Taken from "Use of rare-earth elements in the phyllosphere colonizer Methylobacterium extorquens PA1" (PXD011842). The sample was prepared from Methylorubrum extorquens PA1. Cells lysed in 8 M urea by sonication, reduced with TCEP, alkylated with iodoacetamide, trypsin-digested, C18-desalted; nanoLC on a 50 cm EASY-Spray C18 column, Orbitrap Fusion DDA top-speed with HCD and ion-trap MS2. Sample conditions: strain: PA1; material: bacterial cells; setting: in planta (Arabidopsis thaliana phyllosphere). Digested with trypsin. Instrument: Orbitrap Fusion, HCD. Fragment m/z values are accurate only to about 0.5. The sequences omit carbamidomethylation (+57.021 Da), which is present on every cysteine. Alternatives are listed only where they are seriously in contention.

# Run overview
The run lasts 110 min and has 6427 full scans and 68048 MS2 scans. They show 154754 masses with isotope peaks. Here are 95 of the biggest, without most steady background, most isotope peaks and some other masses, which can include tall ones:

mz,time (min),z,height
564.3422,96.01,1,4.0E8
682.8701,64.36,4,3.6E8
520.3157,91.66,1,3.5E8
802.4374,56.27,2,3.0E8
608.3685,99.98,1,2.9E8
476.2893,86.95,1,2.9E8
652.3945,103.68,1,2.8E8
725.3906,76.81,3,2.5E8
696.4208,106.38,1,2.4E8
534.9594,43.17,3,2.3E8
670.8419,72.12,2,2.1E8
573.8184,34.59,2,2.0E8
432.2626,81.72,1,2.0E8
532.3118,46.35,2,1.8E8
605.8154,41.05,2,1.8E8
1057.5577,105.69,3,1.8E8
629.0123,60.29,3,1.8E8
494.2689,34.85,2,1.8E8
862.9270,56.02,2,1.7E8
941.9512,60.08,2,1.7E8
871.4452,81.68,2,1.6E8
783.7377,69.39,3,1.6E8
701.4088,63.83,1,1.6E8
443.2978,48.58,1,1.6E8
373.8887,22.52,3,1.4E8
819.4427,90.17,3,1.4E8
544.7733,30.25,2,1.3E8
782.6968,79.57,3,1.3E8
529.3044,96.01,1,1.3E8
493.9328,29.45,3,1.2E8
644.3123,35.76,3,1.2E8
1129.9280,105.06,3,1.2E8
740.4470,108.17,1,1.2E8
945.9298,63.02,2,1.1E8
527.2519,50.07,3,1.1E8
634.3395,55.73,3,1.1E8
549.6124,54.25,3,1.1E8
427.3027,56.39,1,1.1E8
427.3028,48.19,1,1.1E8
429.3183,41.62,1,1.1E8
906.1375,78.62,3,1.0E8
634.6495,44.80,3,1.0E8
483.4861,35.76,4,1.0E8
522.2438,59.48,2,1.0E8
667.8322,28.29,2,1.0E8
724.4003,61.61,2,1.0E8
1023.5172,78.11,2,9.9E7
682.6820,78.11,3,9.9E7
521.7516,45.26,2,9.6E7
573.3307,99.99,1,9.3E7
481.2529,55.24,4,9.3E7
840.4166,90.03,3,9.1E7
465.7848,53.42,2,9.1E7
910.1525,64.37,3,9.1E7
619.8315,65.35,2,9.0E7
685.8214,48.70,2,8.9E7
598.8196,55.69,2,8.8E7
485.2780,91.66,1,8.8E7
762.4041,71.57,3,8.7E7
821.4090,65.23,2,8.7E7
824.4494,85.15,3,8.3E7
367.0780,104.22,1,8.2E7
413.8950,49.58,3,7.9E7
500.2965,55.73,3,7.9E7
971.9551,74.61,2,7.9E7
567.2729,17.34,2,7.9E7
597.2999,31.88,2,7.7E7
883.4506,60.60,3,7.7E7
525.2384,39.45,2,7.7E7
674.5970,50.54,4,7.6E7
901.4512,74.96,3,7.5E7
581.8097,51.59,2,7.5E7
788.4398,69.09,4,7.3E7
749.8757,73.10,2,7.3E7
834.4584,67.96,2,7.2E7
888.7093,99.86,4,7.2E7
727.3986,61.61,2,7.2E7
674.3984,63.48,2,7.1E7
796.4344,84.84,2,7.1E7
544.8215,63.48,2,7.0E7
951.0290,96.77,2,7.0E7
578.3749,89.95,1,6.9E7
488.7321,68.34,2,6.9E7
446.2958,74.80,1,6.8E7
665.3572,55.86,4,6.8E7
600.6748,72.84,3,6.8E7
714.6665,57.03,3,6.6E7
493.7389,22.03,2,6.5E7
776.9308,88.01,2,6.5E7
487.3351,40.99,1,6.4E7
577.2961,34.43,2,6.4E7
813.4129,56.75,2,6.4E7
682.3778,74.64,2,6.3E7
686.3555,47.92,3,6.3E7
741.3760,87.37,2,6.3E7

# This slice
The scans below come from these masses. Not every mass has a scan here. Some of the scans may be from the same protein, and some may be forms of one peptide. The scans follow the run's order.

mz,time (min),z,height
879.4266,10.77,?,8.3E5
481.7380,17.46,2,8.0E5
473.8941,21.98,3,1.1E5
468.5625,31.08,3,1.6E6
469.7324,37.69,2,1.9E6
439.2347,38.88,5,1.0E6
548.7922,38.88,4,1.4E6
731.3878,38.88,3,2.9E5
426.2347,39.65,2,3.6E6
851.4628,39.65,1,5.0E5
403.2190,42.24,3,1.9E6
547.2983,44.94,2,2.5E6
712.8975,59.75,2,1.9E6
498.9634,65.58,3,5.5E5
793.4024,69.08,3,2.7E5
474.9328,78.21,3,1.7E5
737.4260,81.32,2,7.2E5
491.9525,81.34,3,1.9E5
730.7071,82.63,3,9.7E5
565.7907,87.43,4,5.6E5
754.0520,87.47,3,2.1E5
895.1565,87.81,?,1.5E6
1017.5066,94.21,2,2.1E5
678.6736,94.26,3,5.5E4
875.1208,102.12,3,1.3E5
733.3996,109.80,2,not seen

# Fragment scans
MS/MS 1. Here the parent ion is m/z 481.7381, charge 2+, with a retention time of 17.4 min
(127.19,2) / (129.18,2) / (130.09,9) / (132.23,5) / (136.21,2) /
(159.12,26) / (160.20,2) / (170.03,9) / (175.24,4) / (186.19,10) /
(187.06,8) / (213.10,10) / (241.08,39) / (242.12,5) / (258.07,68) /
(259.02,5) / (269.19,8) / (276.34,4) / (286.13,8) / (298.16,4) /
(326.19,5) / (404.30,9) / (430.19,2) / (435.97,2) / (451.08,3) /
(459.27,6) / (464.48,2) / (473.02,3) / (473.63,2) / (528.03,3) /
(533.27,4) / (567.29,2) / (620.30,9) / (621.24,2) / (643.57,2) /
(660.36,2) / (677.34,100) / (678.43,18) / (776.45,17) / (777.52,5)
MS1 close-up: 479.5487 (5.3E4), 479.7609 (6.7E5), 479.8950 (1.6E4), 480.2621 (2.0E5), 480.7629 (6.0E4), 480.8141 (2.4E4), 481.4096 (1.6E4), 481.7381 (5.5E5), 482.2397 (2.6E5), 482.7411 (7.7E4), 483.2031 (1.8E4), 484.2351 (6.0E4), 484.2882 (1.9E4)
Matches:
1. WVGSEQTR, probability 99%
Protein: Lipocalin-like domain-containing protein (BK022_06080, A0A1S1P6X5, Methylorubrum extorquens)
Marked peaks:
* 677.34 = y(6)
* 258.07 = a(2)
* 678.43 = y(6) iso1
* 776.45 = y(7)
* 620.30 = y(5)
* 404.30 = y(3)
* 286.13 = b(2)
* 269.19 = b(2)-17
* 326.19 = b(3)-17
* 777.52 = y(7) iso1
* 533.27 = y(4)
* 276.34 = y(2)
* 175.24 = y(1)
* 660.36 = y(6)-17
* 430.19 = b(4)
* 621.24 = y(5) iso1

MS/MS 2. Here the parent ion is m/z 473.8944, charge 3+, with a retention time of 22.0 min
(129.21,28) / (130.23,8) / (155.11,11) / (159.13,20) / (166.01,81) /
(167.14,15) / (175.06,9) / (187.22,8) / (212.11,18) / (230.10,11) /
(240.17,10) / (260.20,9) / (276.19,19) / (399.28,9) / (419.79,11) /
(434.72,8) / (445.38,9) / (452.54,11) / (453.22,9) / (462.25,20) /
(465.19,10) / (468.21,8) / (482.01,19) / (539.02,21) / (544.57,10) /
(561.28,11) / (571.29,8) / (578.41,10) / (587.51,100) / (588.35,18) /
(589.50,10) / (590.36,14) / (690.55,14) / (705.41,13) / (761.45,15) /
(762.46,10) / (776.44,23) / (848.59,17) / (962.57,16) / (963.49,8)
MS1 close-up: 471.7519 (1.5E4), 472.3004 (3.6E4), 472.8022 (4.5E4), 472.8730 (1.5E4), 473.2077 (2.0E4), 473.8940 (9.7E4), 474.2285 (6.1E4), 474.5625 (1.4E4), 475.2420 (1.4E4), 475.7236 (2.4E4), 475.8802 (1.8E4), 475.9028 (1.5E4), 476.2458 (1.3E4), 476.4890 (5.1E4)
Matches:
1. VM(+15.99)PNWADKGETR, probability 99%
Protein: Lipocalin-like domain-containing protein (BK022_06080, A0A1S1P6X5, Methylorubrum extorquens)
Marked peaks:
* 587.51 = y(10)^2
* 776.44 = y(7)
* 539.02 = y(9)^2
* 462.25 = y(4)
* 159.13 = immonium W
* 276.19 = y(2)
* 482.01 = y(8)^2
* 962.57 = y(8)
* 590.36 = y(5)
* 705.41 = y(6)
* 578.41 = y(10)-18^2
* 175.06 = y(1)
* 963.49 = y(8) iso1
* 468.21 = p-18^3

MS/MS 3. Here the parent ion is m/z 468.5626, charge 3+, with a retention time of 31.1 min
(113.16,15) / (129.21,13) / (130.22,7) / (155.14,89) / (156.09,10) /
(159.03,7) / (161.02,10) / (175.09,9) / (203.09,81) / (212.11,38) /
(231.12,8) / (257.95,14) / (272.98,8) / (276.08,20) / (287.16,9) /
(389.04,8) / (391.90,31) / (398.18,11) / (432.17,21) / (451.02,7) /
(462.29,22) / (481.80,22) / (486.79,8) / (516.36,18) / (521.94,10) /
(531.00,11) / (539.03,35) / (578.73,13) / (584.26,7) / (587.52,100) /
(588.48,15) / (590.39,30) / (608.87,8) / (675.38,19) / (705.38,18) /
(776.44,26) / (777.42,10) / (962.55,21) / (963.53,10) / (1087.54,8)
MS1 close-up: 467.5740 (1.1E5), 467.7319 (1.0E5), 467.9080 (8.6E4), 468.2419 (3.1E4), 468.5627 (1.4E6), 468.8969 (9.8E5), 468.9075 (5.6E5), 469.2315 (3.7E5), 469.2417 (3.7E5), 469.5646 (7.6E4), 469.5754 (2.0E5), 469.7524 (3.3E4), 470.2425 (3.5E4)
Compared with scan 2, this peptide measures about 16.00 Da lighter. Recurring here: scan 2's y(4), y(5), y(6), y(7), y(8), y(8)^2, y(9)^2 and y(10)^2.
Matches:
1. VMPNWADKGETR, probability 99%
Protein: Lipocalin-like domain-containing protein (BK022_06080, A0A1S1P6X5, Methylorubrum extorquens)
Marked peaks:
* 587.52 = y(10)^2
* 203.09 = a(2)
* 539.03 = y(9)^2
* 391.90 = y(10)^3
* 590.39 = y(5)
* 776.44 = y(7)
* 462.29 = y(4)
* 481.80 = y(8)^2
* 962.55 = y(8)
* 276.08 = y(2)
* 705.38 = y(6)
* 963.53 = y(8) iso1
* 777.42 = y(7) iso1
* 175.09 = y(1)
* 231.12 = b(2)
* 389.04 = y(7)^2
* 159.03 = immonium W

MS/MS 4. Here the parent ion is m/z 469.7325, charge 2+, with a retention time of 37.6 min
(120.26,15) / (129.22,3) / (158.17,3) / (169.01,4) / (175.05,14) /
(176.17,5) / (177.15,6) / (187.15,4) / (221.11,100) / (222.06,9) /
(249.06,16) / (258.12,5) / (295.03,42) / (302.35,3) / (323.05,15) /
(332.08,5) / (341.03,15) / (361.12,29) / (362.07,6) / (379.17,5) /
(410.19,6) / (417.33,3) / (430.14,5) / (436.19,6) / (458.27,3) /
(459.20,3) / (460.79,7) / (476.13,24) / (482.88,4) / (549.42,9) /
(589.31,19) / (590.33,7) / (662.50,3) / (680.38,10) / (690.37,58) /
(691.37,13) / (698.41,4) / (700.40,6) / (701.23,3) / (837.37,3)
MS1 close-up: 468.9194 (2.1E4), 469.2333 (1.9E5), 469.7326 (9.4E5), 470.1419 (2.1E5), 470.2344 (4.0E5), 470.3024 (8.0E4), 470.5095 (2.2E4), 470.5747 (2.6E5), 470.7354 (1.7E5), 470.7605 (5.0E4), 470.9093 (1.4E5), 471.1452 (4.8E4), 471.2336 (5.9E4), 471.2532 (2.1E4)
Matches:
1. TFTLDGER, probability 99%
Protein: Lipocalin-like domain-containing protein (BK022_06080, A0A1S1P6X5, Methylorubrum extorquens)
Marked peaks:
* 221.11 = a(2)
* 690.37 = y(6)
* 295.03 = y(5)^2
* 361.12 = y(3)
* 476.13 = y(4)
* 589.31 = y(5)
* 249.06 = b(2)
* 175.05 = y(1)
* 691.37 = y(6) iso1
* 590.33 = y(5) iso1
* 460.79 = p-18^2
* 362.07 = y(3) iso1
* 332.08 = b(3)-18
* 459.20 = y(4)-17
* 458.27 = y(4)-18
* 837.37 = y(7)

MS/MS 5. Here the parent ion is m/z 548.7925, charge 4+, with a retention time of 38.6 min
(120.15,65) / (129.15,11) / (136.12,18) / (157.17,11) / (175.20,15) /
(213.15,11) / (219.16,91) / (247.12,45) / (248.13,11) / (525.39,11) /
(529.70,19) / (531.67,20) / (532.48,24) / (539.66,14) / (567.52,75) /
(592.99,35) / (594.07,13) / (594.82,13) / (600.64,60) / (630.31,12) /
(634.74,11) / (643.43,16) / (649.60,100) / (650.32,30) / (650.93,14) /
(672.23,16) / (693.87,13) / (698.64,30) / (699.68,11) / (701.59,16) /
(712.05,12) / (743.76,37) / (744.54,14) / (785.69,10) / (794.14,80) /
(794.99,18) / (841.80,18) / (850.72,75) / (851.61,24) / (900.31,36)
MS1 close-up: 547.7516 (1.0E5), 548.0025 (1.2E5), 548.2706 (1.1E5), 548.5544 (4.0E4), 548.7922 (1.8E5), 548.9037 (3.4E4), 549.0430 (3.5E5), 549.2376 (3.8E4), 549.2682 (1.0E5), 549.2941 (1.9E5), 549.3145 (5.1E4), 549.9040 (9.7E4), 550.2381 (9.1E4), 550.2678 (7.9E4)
Matches:
1. VFFVLTGEDRKPAKDDAQR, probability 99%
Protein: Lipocalin-like domain-containing protein (BK022_06080, A0A1S1P6X5, Methylorubrum extorquens)
Marked peaks:
* 649.60 = y(17)^3
* 219.16 = a(2)
* 794.14 = y(14)^2
* 850.72 = y(15)^2
* 567.52 = y(15)^3
* 120.15 = immonium F
* 600.64 = y(16)^3
* 247.12 = b(2)
* 743.76 = y(13)^2
* 900.31 = y(8) or y(16)^2
* 592.99 = y(10)^2
* 698.64 = y(18)^3
* 650.32 = y(11)^2
* 529.70 = y(14)^3
* 175.20 = y(1)
* 157.17 = y(1)-18

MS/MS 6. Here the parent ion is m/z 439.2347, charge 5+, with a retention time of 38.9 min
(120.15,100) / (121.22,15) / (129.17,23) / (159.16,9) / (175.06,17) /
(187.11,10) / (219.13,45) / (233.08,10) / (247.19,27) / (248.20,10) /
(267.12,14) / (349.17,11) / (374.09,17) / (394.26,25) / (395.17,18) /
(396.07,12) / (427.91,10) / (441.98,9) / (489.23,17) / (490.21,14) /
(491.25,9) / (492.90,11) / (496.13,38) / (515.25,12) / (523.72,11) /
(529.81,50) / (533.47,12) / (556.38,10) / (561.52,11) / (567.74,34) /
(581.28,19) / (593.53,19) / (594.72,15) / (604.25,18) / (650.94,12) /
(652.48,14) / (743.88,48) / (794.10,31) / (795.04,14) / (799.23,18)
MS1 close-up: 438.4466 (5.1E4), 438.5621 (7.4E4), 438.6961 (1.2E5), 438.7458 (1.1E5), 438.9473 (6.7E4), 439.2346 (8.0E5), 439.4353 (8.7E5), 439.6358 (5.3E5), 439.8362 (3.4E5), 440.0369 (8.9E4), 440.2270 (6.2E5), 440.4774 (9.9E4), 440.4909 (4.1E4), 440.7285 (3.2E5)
Same neutral mass as scan 5, at another charge and at about the same time. The peaks in common include that scan's b(2), y(1), y(14)^2, y(14)^3 and y(15)^3.
Matches:
1. VFFVLTGEDRKPAKDDAQR, probability 99%
Protein: Lipocalin-like domain-containing protein (BK022_06080, A0A1S1P6X5, Methylorubrum extorquens)
Marked peaks:
* 120.15 = immonium F
* 529.81 = y(14)^3
* 219.13 = a(2)
* 496.13 = y(13)^3 or b(9)-18^2
* 567.74 = y(15)^3
* 794.10 = y(14)^2
* 247.19 = b(2)
* 394.26 = b(3)
* 604.25 = y(5)
* 374.09 = y(3)
* 175.06 = y(1)
* 489.23 = y(4)
* 515.25 = y(9)^2

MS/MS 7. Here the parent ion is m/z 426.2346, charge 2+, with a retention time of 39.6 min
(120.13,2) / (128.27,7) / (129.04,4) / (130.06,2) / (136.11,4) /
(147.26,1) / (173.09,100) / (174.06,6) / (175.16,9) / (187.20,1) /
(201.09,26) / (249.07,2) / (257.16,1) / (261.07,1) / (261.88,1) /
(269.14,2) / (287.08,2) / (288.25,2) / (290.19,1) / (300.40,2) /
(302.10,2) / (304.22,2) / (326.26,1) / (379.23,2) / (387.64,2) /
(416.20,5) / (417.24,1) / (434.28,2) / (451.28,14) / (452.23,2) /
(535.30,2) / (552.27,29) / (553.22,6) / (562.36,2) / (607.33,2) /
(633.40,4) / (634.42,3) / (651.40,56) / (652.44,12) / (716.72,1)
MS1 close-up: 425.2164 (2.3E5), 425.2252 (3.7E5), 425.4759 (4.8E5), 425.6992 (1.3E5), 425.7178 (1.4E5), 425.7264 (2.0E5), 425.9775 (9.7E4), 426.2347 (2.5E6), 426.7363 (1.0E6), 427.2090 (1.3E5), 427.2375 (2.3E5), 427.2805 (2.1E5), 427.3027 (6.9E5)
Matches:
1. SIVTFER, probability 99%
Protein: Lipocalin-like domain-containing protein (BK022_06080, A0A1S1P6X5, Methylorubrum extorquens)
Marked peaks:
* 173.09 = a(2)
* 651.40 = y(5)
* 552.27 = y(4)
* 201.09 = b(2)
* 451.28 = y(3)
* 652.44 = y(5) iso1
* 175.16 = y(1)
* 553.22 = y(4) iso1
* 633.40 = y(5)-18
* 287.08 = y(2)-17
* 304.22 = y(2)
* 452.23 = y(3) iso1

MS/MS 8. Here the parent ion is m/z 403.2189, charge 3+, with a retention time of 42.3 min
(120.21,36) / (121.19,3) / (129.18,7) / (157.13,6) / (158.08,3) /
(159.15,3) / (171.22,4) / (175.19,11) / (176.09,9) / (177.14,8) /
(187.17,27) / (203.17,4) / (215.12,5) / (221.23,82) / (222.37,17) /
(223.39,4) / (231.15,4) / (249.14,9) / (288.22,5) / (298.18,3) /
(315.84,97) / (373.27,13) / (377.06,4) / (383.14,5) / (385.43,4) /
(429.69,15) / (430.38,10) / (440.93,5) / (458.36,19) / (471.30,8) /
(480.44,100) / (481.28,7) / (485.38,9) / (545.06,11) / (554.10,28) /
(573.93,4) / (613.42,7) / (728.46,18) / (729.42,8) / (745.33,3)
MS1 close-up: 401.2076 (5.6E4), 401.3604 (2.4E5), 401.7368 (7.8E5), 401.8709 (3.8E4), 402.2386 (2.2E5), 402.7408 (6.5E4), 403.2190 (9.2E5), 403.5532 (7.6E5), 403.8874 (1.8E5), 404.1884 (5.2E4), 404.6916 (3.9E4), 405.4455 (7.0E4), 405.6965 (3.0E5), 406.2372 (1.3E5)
Compared with scan 4, this peptide measures about 269.18 Da heavier. Recurring here: scan 4's b(2) and y(1). Shifted by that mass, divided by the ion's charge: that scan's y(4) to 745.33 (y(6) here), y(5)^2 to 429.69 (y(7)^2 here).
Matches:
1. TFTLDGERLR, probability 99%
Protein: Lipocalin-like domain-containing protein (BK022_06080, A0A1S1P6X5, Methylorubrum extorquens)
Marked peaks:
* 480.44 = y(8)^2
* 315.84 = y(5)^2
* 221.23 = a(2)
* 120.21 = immonium F
* 554.10 = y(9)^2
* 728.46 = y(6)-17
* 429.69 = y(7)^2
* 373.27 = y(6)^2
* 545.06 = y(9)-18^2
* 175.19 = y(1)
* 249.14 = b(2)
* 471.30 = y(8)-18^2
* 729.42 = y(6)-17 iso1
* 157.13 = y(1)-18
* 288.22 = y(2)
* 231.15 = b(2)-18
* 745.33 = y(6)

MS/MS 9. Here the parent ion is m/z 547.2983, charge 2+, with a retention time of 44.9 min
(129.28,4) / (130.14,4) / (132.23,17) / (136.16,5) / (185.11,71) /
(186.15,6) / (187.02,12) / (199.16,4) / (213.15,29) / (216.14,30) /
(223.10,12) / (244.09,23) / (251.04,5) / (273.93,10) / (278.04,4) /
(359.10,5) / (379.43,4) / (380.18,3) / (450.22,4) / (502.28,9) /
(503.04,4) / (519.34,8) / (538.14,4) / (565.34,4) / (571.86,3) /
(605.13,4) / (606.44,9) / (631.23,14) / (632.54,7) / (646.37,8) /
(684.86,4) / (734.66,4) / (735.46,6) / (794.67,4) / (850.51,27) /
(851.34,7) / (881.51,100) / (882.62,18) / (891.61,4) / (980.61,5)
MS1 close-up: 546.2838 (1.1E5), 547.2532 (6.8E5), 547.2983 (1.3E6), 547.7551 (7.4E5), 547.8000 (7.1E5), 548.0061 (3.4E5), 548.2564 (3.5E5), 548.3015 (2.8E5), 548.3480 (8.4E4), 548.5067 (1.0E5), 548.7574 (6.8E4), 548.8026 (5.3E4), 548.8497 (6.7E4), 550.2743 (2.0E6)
Matches:
1. LVSYEVEVR, probability 99%
Protein: Lipocalin-like domain-containing protein (BK022_06080, A0A1S1P6X5, Methylorubrum extorquens)
Marked peaks:
* 881.51 = y(7)
* 185.11 = a(2)
* 213.15 = b(2)
* 882.62 = y(7) iso1
* 631.23 = y(5)
* 273.93 = y(2)
* 502.28 = y(4)
* 136.16 = immonium Y
* 980.61 = y(8)

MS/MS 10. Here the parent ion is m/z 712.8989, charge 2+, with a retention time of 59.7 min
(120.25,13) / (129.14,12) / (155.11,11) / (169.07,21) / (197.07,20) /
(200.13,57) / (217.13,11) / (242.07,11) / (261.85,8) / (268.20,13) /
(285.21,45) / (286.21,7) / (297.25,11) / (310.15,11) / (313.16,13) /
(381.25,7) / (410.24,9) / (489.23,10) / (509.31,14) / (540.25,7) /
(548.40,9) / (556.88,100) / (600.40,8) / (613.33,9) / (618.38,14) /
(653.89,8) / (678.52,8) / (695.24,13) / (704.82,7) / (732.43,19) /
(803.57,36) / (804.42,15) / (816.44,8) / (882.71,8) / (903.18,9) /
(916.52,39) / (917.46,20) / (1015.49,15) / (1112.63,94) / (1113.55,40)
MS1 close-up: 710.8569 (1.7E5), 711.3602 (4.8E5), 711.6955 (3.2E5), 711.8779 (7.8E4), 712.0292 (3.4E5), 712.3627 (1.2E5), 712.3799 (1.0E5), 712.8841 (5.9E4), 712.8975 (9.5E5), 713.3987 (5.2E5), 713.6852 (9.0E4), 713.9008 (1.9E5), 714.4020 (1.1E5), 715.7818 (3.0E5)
Matches:
1. AGALPVLANEGGLSR, probability 99%
Protein: RNA polymerase sigma factor RpoH (rpoH, A0A1S1NZY0, Methylorubrum extorquens)
Marked peaks:
* 556.88 = y(11)^2
* 1112.63 = y(11)
* 200.13 = b(3)
* 285.21 = a(4)
* 1113.55 = y(11) iso1
* 916.52 = y(9)
* 803.57 = y(8)
* 917.46 = y(9) iso1
* 732.43 = y(7)
* 804.42 = y(8) iso1
* 1015.49 = y(10)
* 618.38 = y(6)
* 509.31 = b(6)
* 313.16 = b(4)
* 129.14 = b(2)
* 489.23 = y(5)
* 410.24 = b(5)
* 613.33 = y(12)^2
* 600.40 = y(6)-18

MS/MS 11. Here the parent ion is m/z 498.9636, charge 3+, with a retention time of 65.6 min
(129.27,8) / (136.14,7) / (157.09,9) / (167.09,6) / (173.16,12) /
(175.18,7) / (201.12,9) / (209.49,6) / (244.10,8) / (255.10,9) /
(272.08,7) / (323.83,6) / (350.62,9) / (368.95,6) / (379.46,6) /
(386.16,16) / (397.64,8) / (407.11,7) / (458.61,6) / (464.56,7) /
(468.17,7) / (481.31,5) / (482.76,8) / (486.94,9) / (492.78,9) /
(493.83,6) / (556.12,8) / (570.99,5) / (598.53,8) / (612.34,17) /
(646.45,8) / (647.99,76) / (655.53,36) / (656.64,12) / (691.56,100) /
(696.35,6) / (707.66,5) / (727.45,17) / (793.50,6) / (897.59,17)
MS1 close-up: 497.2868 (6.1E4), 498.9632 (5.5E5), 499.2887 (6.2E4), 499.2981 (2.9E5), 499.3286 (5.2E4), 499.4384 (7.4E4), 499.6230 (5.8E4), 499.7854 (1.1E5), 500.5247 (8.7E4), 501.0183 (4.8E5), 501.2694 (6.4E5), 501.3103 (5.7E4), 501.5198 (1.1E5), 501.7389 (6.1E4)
Matches:
1. LSALRDALGVLNPR, probability 99%
Protein: RNA polymerase sigma factor RpoH (rpoH, A0A1S1NZY0, Methylorubrum extorquens)
Marked peaks:
* 691.56 = y(13)^2
* 647.99 = y(12)^2
* 655.53 = y(6)
* 727.45 = b(7)
* 612.34 = y(11)^2 or b(12)^2
* 897.59 = b(9)
* 386.16 = y(3)
* 656.64 = y(6) iso1
* 173.16 = a(2)
* 255.10 = y(2)-17 or b(3)-17
* 157.09 = y(1)-18
* 201.12 = b(2)
* 598.53 = y(5)
* 244.10 = a(3)
* 175.18 = y(1)
* 481.31 = y(4)-18

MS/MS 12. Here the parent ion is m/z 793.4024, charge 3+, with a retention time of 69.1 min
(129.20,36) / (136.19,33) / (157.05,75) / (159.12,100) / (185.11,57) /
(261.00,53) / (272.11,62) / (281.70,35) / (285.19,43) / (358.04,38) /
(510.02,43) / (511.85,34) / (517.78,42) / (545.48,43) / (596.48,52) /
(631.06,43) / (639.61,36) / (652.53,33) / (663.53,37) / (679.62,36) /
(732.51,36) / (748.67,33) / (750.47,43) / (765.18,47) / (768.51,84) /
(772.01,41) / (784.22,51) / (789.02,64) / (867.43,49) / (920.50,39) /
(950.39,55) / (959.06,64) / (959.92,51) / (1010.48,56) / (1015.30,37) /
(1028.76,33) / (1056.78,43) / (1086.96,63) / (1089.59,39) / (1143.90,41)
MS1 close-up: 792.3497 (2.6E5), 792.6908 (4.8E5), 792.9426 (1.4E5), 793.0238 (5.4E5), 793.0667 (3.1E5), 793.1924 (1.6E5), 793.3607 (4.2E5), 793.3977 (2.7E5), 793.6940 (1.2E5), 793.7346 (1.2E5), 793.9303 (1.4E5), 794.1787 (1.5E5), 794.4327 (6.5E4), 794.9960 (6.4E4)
Matches: no confident match

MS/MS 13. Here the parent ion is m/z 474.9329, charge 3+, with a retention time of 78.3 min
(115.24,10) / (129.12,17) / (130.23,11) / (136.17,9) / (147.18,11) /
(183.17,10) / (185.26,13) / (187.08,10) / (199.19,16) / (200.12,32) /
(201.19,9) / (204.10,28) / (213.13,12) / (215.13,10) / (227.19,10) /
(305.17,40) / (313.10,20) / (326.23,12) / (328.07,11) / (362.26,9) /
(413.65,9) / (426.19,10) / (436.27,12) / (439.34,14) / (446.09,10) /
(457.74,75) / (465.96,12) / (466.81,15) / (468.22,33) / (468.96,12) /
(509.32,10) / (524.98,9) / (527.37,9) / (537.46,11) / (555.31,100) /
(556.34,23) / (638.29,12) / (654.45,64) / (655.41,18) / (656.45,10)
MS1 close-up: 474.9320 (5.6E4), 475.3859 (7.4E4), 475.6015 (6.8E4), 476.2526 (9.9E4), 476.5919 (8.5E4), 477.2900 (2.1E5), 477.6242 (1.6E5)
Matches:
1. AQLLETLVSYTGK, probability 99%
Protein: Lipocalin-like domain-containing protein (BK022_06080, A0A1S1P6X5, Methylorubrum extorquens)
Marked peaks:
* 555.31 = y(5) or b(5)
* 654.45 = y(6)
* 305.17 = y(3)
* 468.22 = y(4)
* 200.12 = b(2)
* 204.10 = y(2)
* 313.10 = b(3)
* 655.41 = y(6) iso1
* 129.12 = y(1)-18
* 468.96 = p-18^3
* 147.18 = y(1)
* 187.08 = y(2)-17
* 527.37 = a(5)
* 136.17 = immonium Y

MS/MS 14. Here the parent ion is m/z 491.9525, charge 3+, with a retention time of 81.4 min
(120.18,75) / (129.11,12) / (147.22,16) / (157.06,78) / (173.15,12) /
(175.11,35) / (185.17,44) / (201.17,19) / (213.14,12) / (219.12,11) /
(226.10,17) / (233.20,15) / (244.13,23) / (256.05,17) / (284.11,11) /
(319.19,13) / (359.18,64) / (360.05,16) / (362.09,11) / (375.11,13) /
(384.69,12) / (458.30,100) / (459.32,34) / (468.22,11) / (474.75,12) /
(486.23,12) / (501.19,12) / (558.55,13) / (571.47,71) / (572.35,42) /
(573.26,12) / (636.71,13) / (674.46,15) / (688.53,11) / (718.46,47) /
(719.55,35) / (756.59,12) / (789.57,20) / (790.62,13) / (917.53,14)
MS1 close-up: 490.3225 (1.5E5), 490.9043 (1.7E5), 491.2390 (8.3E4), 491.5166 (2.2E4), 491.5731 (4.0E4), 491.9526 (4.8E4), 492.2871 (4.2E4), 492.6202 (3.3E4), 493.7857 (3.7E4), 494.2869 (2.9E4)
Matches:
1. ALAATEQAFLVALR, probability 99%
Protein: META domain-containing protein (KEC54_04890, A0AAX3WK04, Methylorubrum extorquens)
Marked peaks:
* 458.30 = y(4)
* 157.06 = a(2) or y(1)-18
* 120.18 = immonium F
* 571.47 = y(5)
* 359.18 = y(3)
* 718.46 = y(6)
* 185.17 = b(2)
* 175.11 = y(1)
* 789.57 = y(7)
* 256.05 = b(3)
* 360.05 = y(3) iso1
* 917.53 = y(8)
* 558.55 = b(11)^2
* 790.62 = y(7) iso1
* 486.23 = p-18^3

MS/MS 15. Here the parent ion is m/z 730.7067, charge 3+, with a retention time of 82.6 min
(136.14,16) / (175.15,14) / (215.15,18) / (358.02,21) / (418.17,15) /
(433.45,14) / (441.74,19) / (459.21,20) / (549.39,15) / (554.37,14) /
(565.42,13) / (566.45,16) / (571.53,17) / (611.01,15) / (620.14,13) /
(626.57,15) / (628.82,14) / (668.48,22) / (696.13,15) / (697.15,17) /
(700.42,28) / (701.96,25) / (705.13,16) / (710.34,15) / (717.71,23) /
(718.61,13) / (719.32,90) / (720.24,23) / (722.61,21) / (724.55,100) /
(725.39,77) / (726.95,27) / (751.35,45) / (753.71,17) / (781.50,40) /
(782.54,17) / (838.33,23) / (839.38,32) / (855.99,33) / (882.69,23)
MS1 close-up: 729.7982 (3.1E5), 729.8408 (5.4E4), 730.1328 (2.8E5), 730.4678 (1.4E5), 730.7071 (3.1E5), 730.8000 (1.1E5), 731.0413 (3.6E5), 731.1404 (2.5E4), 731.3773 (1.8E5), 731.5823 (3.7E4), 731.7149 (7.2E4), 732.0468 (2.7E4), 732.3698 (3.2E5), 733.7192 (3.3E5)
Matches:
1. RLADDPITLEDLSGEFGVSR, probability 99%
Protein: RNA polymerase sigma factor RpoH (rpoH, A0A1S1NZY0, Methylorubrum extorquens)
Marked peaks:
* 751.35 = y(7)
* 781.50 = b(7)
* 882.69 = b(8)
* 838.33 = y(8)
* 668.48 = b(6)
* 441.74 = b(8)^2
* 782.54 = b(7) iso1
* 571.53 = b(5)
* 418.17 = y(4)
* 175.15 = y(1)
* 565.42 = y(5)

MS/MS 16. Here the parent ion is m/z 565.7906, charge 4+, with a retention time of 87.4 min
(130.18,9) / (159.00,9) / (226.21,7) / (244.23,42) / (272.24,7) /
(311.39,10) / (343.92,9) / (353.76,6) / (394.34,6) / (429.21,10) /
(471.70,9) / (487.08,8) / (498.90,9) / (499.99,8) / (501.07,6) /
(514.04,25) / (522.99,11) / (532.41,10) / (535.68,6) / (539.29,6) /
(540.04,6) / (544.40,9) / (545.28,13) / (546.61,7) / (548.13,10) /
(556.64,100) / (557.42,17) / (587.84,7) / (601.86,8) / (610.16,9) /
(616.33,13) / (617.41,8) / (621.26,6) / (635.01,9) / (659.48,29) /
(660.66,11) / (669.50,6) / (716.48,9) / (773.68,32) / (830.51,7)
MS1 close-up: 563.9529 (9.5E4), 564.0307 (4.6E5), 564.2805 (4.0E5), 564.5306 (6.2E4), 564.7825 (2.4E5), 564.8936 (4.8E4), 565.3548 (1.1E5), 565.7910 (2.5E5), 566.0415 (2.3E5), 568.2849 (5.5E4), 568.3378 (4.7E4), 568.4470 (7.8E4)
Matches:
1. FRLDGDKWIADLDVAWDPK, probability 99%
Protein: Lipocalin-like domain-containing protein (BK022_06080, A0A1S1P6X5, Methylorubrum extorquens)
Marked peaks:
* 244.23 = y(2)
* 773.68 = b(13)^2
* 659.48 = b(11)^2
* 616.33 = y(5)
* 545.28 = y(4)
* 532.41 = b(4)
* 159.00 = immonium W
* 130.18 = y(1)-17
* 635.01 = b(16)^3
* 601.86 = b(10)^2
* 226.21 = y(2)-18
* 830.51 = y(7)

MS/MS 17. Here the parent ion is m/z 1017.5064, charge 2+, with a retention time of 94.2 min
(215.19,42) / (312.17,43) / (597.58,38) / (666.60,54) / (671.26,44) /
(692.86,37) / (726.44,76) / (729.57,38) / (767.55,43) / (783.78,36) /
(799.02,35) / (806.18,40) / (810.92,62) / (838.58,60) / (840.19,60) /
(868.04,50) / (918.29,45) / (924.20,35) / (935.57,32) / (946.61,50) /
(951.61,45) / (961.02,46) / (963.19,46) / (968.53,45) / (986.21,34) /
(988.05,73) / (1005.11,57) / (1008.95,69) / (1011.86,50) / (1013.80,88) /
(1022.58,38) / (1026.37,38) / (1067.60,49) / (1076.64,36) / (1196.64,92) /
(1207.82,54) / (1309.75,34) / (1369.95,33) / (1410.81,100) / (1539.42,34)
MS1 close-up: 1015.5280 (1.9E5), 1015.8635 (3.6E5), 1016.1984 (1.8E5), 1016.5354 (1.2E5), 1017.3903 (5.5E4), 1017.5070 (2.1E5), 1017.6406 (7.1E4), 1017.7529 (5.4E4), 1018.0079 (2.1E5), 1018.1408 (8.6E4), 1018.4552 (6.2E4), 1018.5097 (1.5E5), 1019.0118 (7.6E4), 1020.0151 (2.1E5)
Matches:
1. LADDPITLEDLSGEFGVSR, probability 90%
Protein: RNA polymerase sigma factor RpoH (rpoH, A0A1S1NZY0, Methylorubrum extorquens)
Marked peaks:
* 1196.64 = b(11)
* 726.44 = b(7)
* 838.58 = y(8)
* 868.04 = y(16)^2
* 961.02 = y(18)^2
* 951.61 = y(9)
* 968.53 = b(9)

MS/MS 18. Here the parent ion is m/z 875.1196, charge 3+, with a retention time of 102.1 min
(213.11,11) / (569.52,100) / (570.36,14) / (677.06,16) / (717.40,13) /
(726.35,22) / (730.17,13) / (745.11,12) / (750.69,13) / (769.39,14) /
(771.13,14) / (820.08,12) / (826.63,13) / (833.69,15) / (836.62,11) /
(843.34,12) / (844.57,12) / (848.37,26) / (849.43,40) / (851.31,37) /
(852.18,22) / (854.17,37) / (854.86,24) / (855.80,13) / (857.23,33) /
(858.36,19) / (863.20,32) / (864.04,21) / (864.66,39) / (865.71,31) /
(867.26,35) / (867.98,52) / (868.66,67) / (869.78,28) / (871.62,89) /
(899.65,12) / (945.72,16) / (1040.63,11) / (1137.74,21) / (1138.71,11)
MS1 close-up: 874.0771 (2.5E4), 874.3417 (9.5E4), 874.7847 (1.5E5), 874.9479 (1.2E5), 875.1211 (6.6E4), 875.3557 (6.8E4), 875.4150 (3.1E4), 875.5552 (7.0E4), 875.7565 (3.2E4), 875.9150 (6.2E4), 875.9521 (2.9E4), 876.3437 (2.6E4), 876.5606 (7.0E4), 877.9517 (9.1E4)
Matches: no peptide assigned

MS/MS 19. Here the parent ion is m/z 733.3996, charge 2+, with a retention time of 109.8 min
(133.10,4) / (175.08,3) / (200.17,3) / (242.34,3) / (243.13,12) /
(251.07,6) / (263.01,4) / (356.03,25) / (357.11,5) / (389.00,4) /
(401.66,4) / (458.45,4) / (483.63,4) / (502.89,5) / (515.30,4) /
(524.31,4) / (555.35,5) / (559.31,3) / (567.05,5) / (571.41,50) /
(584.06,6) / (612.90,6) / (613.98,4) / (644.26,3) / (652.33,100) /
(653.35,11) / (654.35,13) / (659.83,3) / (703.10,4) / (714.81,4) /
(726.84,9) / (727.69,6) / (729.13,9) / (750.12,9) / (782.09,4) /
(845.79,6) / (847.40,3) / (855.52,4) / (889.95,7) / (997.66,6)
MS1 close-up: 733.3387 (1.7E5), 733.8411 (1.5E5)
Matches:
1. (+43.01)-AQLLETLVSYTGK, probability 40%
Protein: Lipocalin-like domain-containing protein (BK022_06080, A0A1S1P6X5, Methylorubrum extorquens), if the peptide is right
Marked peaks:
* 356.03 = b(3)
* 654.35 = y(6)
* 243.13 = b(2)
* 997.66 = y(9)
* 555.35 = y(5)
* 357.11 = b(3) iso1

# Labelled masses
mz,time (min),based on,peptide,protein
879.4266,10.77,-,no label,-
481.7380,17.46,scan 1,WVGSEQTR,Lipocalin-like domain-containing protein (A0A1S1P6X5)
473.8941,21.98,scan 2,VM(+15.99)PNWADKGETR,Lipocalin-like domain-containing protein (A0A1S1P6X5)
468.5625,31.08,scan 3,VMPNWADKGETR,Lipocalin-like domain-containing protein (A0A1S1P6X5)
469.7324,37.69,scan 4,TFTLDGER,Lipocalin-like domain-containing protein (A0A1S1P6X5)
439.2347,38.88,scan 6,VFFVLTGEDRKPAKDDAQR,Lipocalin-like domain-containing protein (A0A1S1P6X5)
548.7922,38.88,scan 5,VFFVLTGEDRKPAKDDAQR,Lipocalin-like domain-containing protein (A0A1S1P6X5)
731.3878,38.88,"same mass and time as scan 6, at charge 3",VFFVLTGEDRKPAKDDAQR,Lipocalin-like domain-containing protein (A0A1S1P6X5)
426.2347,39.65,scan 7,SIVTFER,Lipocalin-like domain-containing protein (A0A1S1P6X5)
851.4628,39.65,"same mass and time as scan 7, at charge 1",SIVTFER,Lipocalin-like domain-containing protein (A0A1S1P6X5)
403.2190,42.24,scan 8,TFTLDGERLR,Lipocalin-like domain-containing protein (A0A1S1P6X5)
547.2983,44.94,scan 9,LVSYEVEVR,Lipocalin-like domain-containing protein (A0A1S1P6X5)
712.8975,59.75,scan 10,AGALPVLANEGGLSR,rpoH
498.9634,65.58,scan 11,LSALRDALGVLNPR,rpoH
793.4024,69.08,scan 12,no label,-
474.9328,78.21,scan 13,AQLLETLVSYTGK,Lipocalin-like domain-containing protein (A0A1S1P6X5)
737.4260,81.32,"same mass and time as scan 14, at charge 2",ALAATEQAFLVALR,META domain-containing protein (A0AAX3WK04)
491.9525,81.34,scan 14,ALAATEQAFLVALR,META domain-containing protein (A0AAX3WK04)
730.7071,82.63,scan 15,RLADDPITLEDLSGEFGVSR,rpoH
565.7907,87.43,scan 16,FRLDGDKWIADLDVAWDPK,Lipocalin-like domain-containing protein (A0A1S1P6X5)
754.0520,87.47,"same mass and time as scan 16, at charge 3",FRLDGDKWIADLDVAWDPK,Lipocalin-like domain-containing protein (A0A1S1P6X5)
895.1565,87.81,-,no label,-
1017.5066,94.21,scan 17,LADDPITLEDLSGEFGVSR,rpoH
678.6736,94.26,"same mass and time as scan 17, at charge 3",LADDPITLEDLSGEFGVSR,rpoH
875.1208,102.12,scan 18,no label,-
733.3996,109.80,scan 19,(+43.01)-AQLLETLVSYTGK (only a guess),"Lipocalin-like domain-containing protein (A0A1S1P6X5), if the peptide is right"

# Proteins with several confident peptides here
- Scans 1, 2, 3, 4, 5, 6, 7, 8, 9, 13 and 16: 9 peptides of Lipocalin-like domain-containing protein (BK022_06080, A0A1S1P6X5, Methylorubrum extorquens). These scans cover residues 17-25, 50-118 and 125-143 of its 146 residues. Scan 19 may belong here too.
- Scans 10, 11, 15 and 17: 4 peptides of RNA polymerase sigma factor RpoH (rpoH, A0A1S1NZY0, Methylorubrum extorquens). These scans cover residues 2-16, 221-234 and 243-262 of its 297 residues.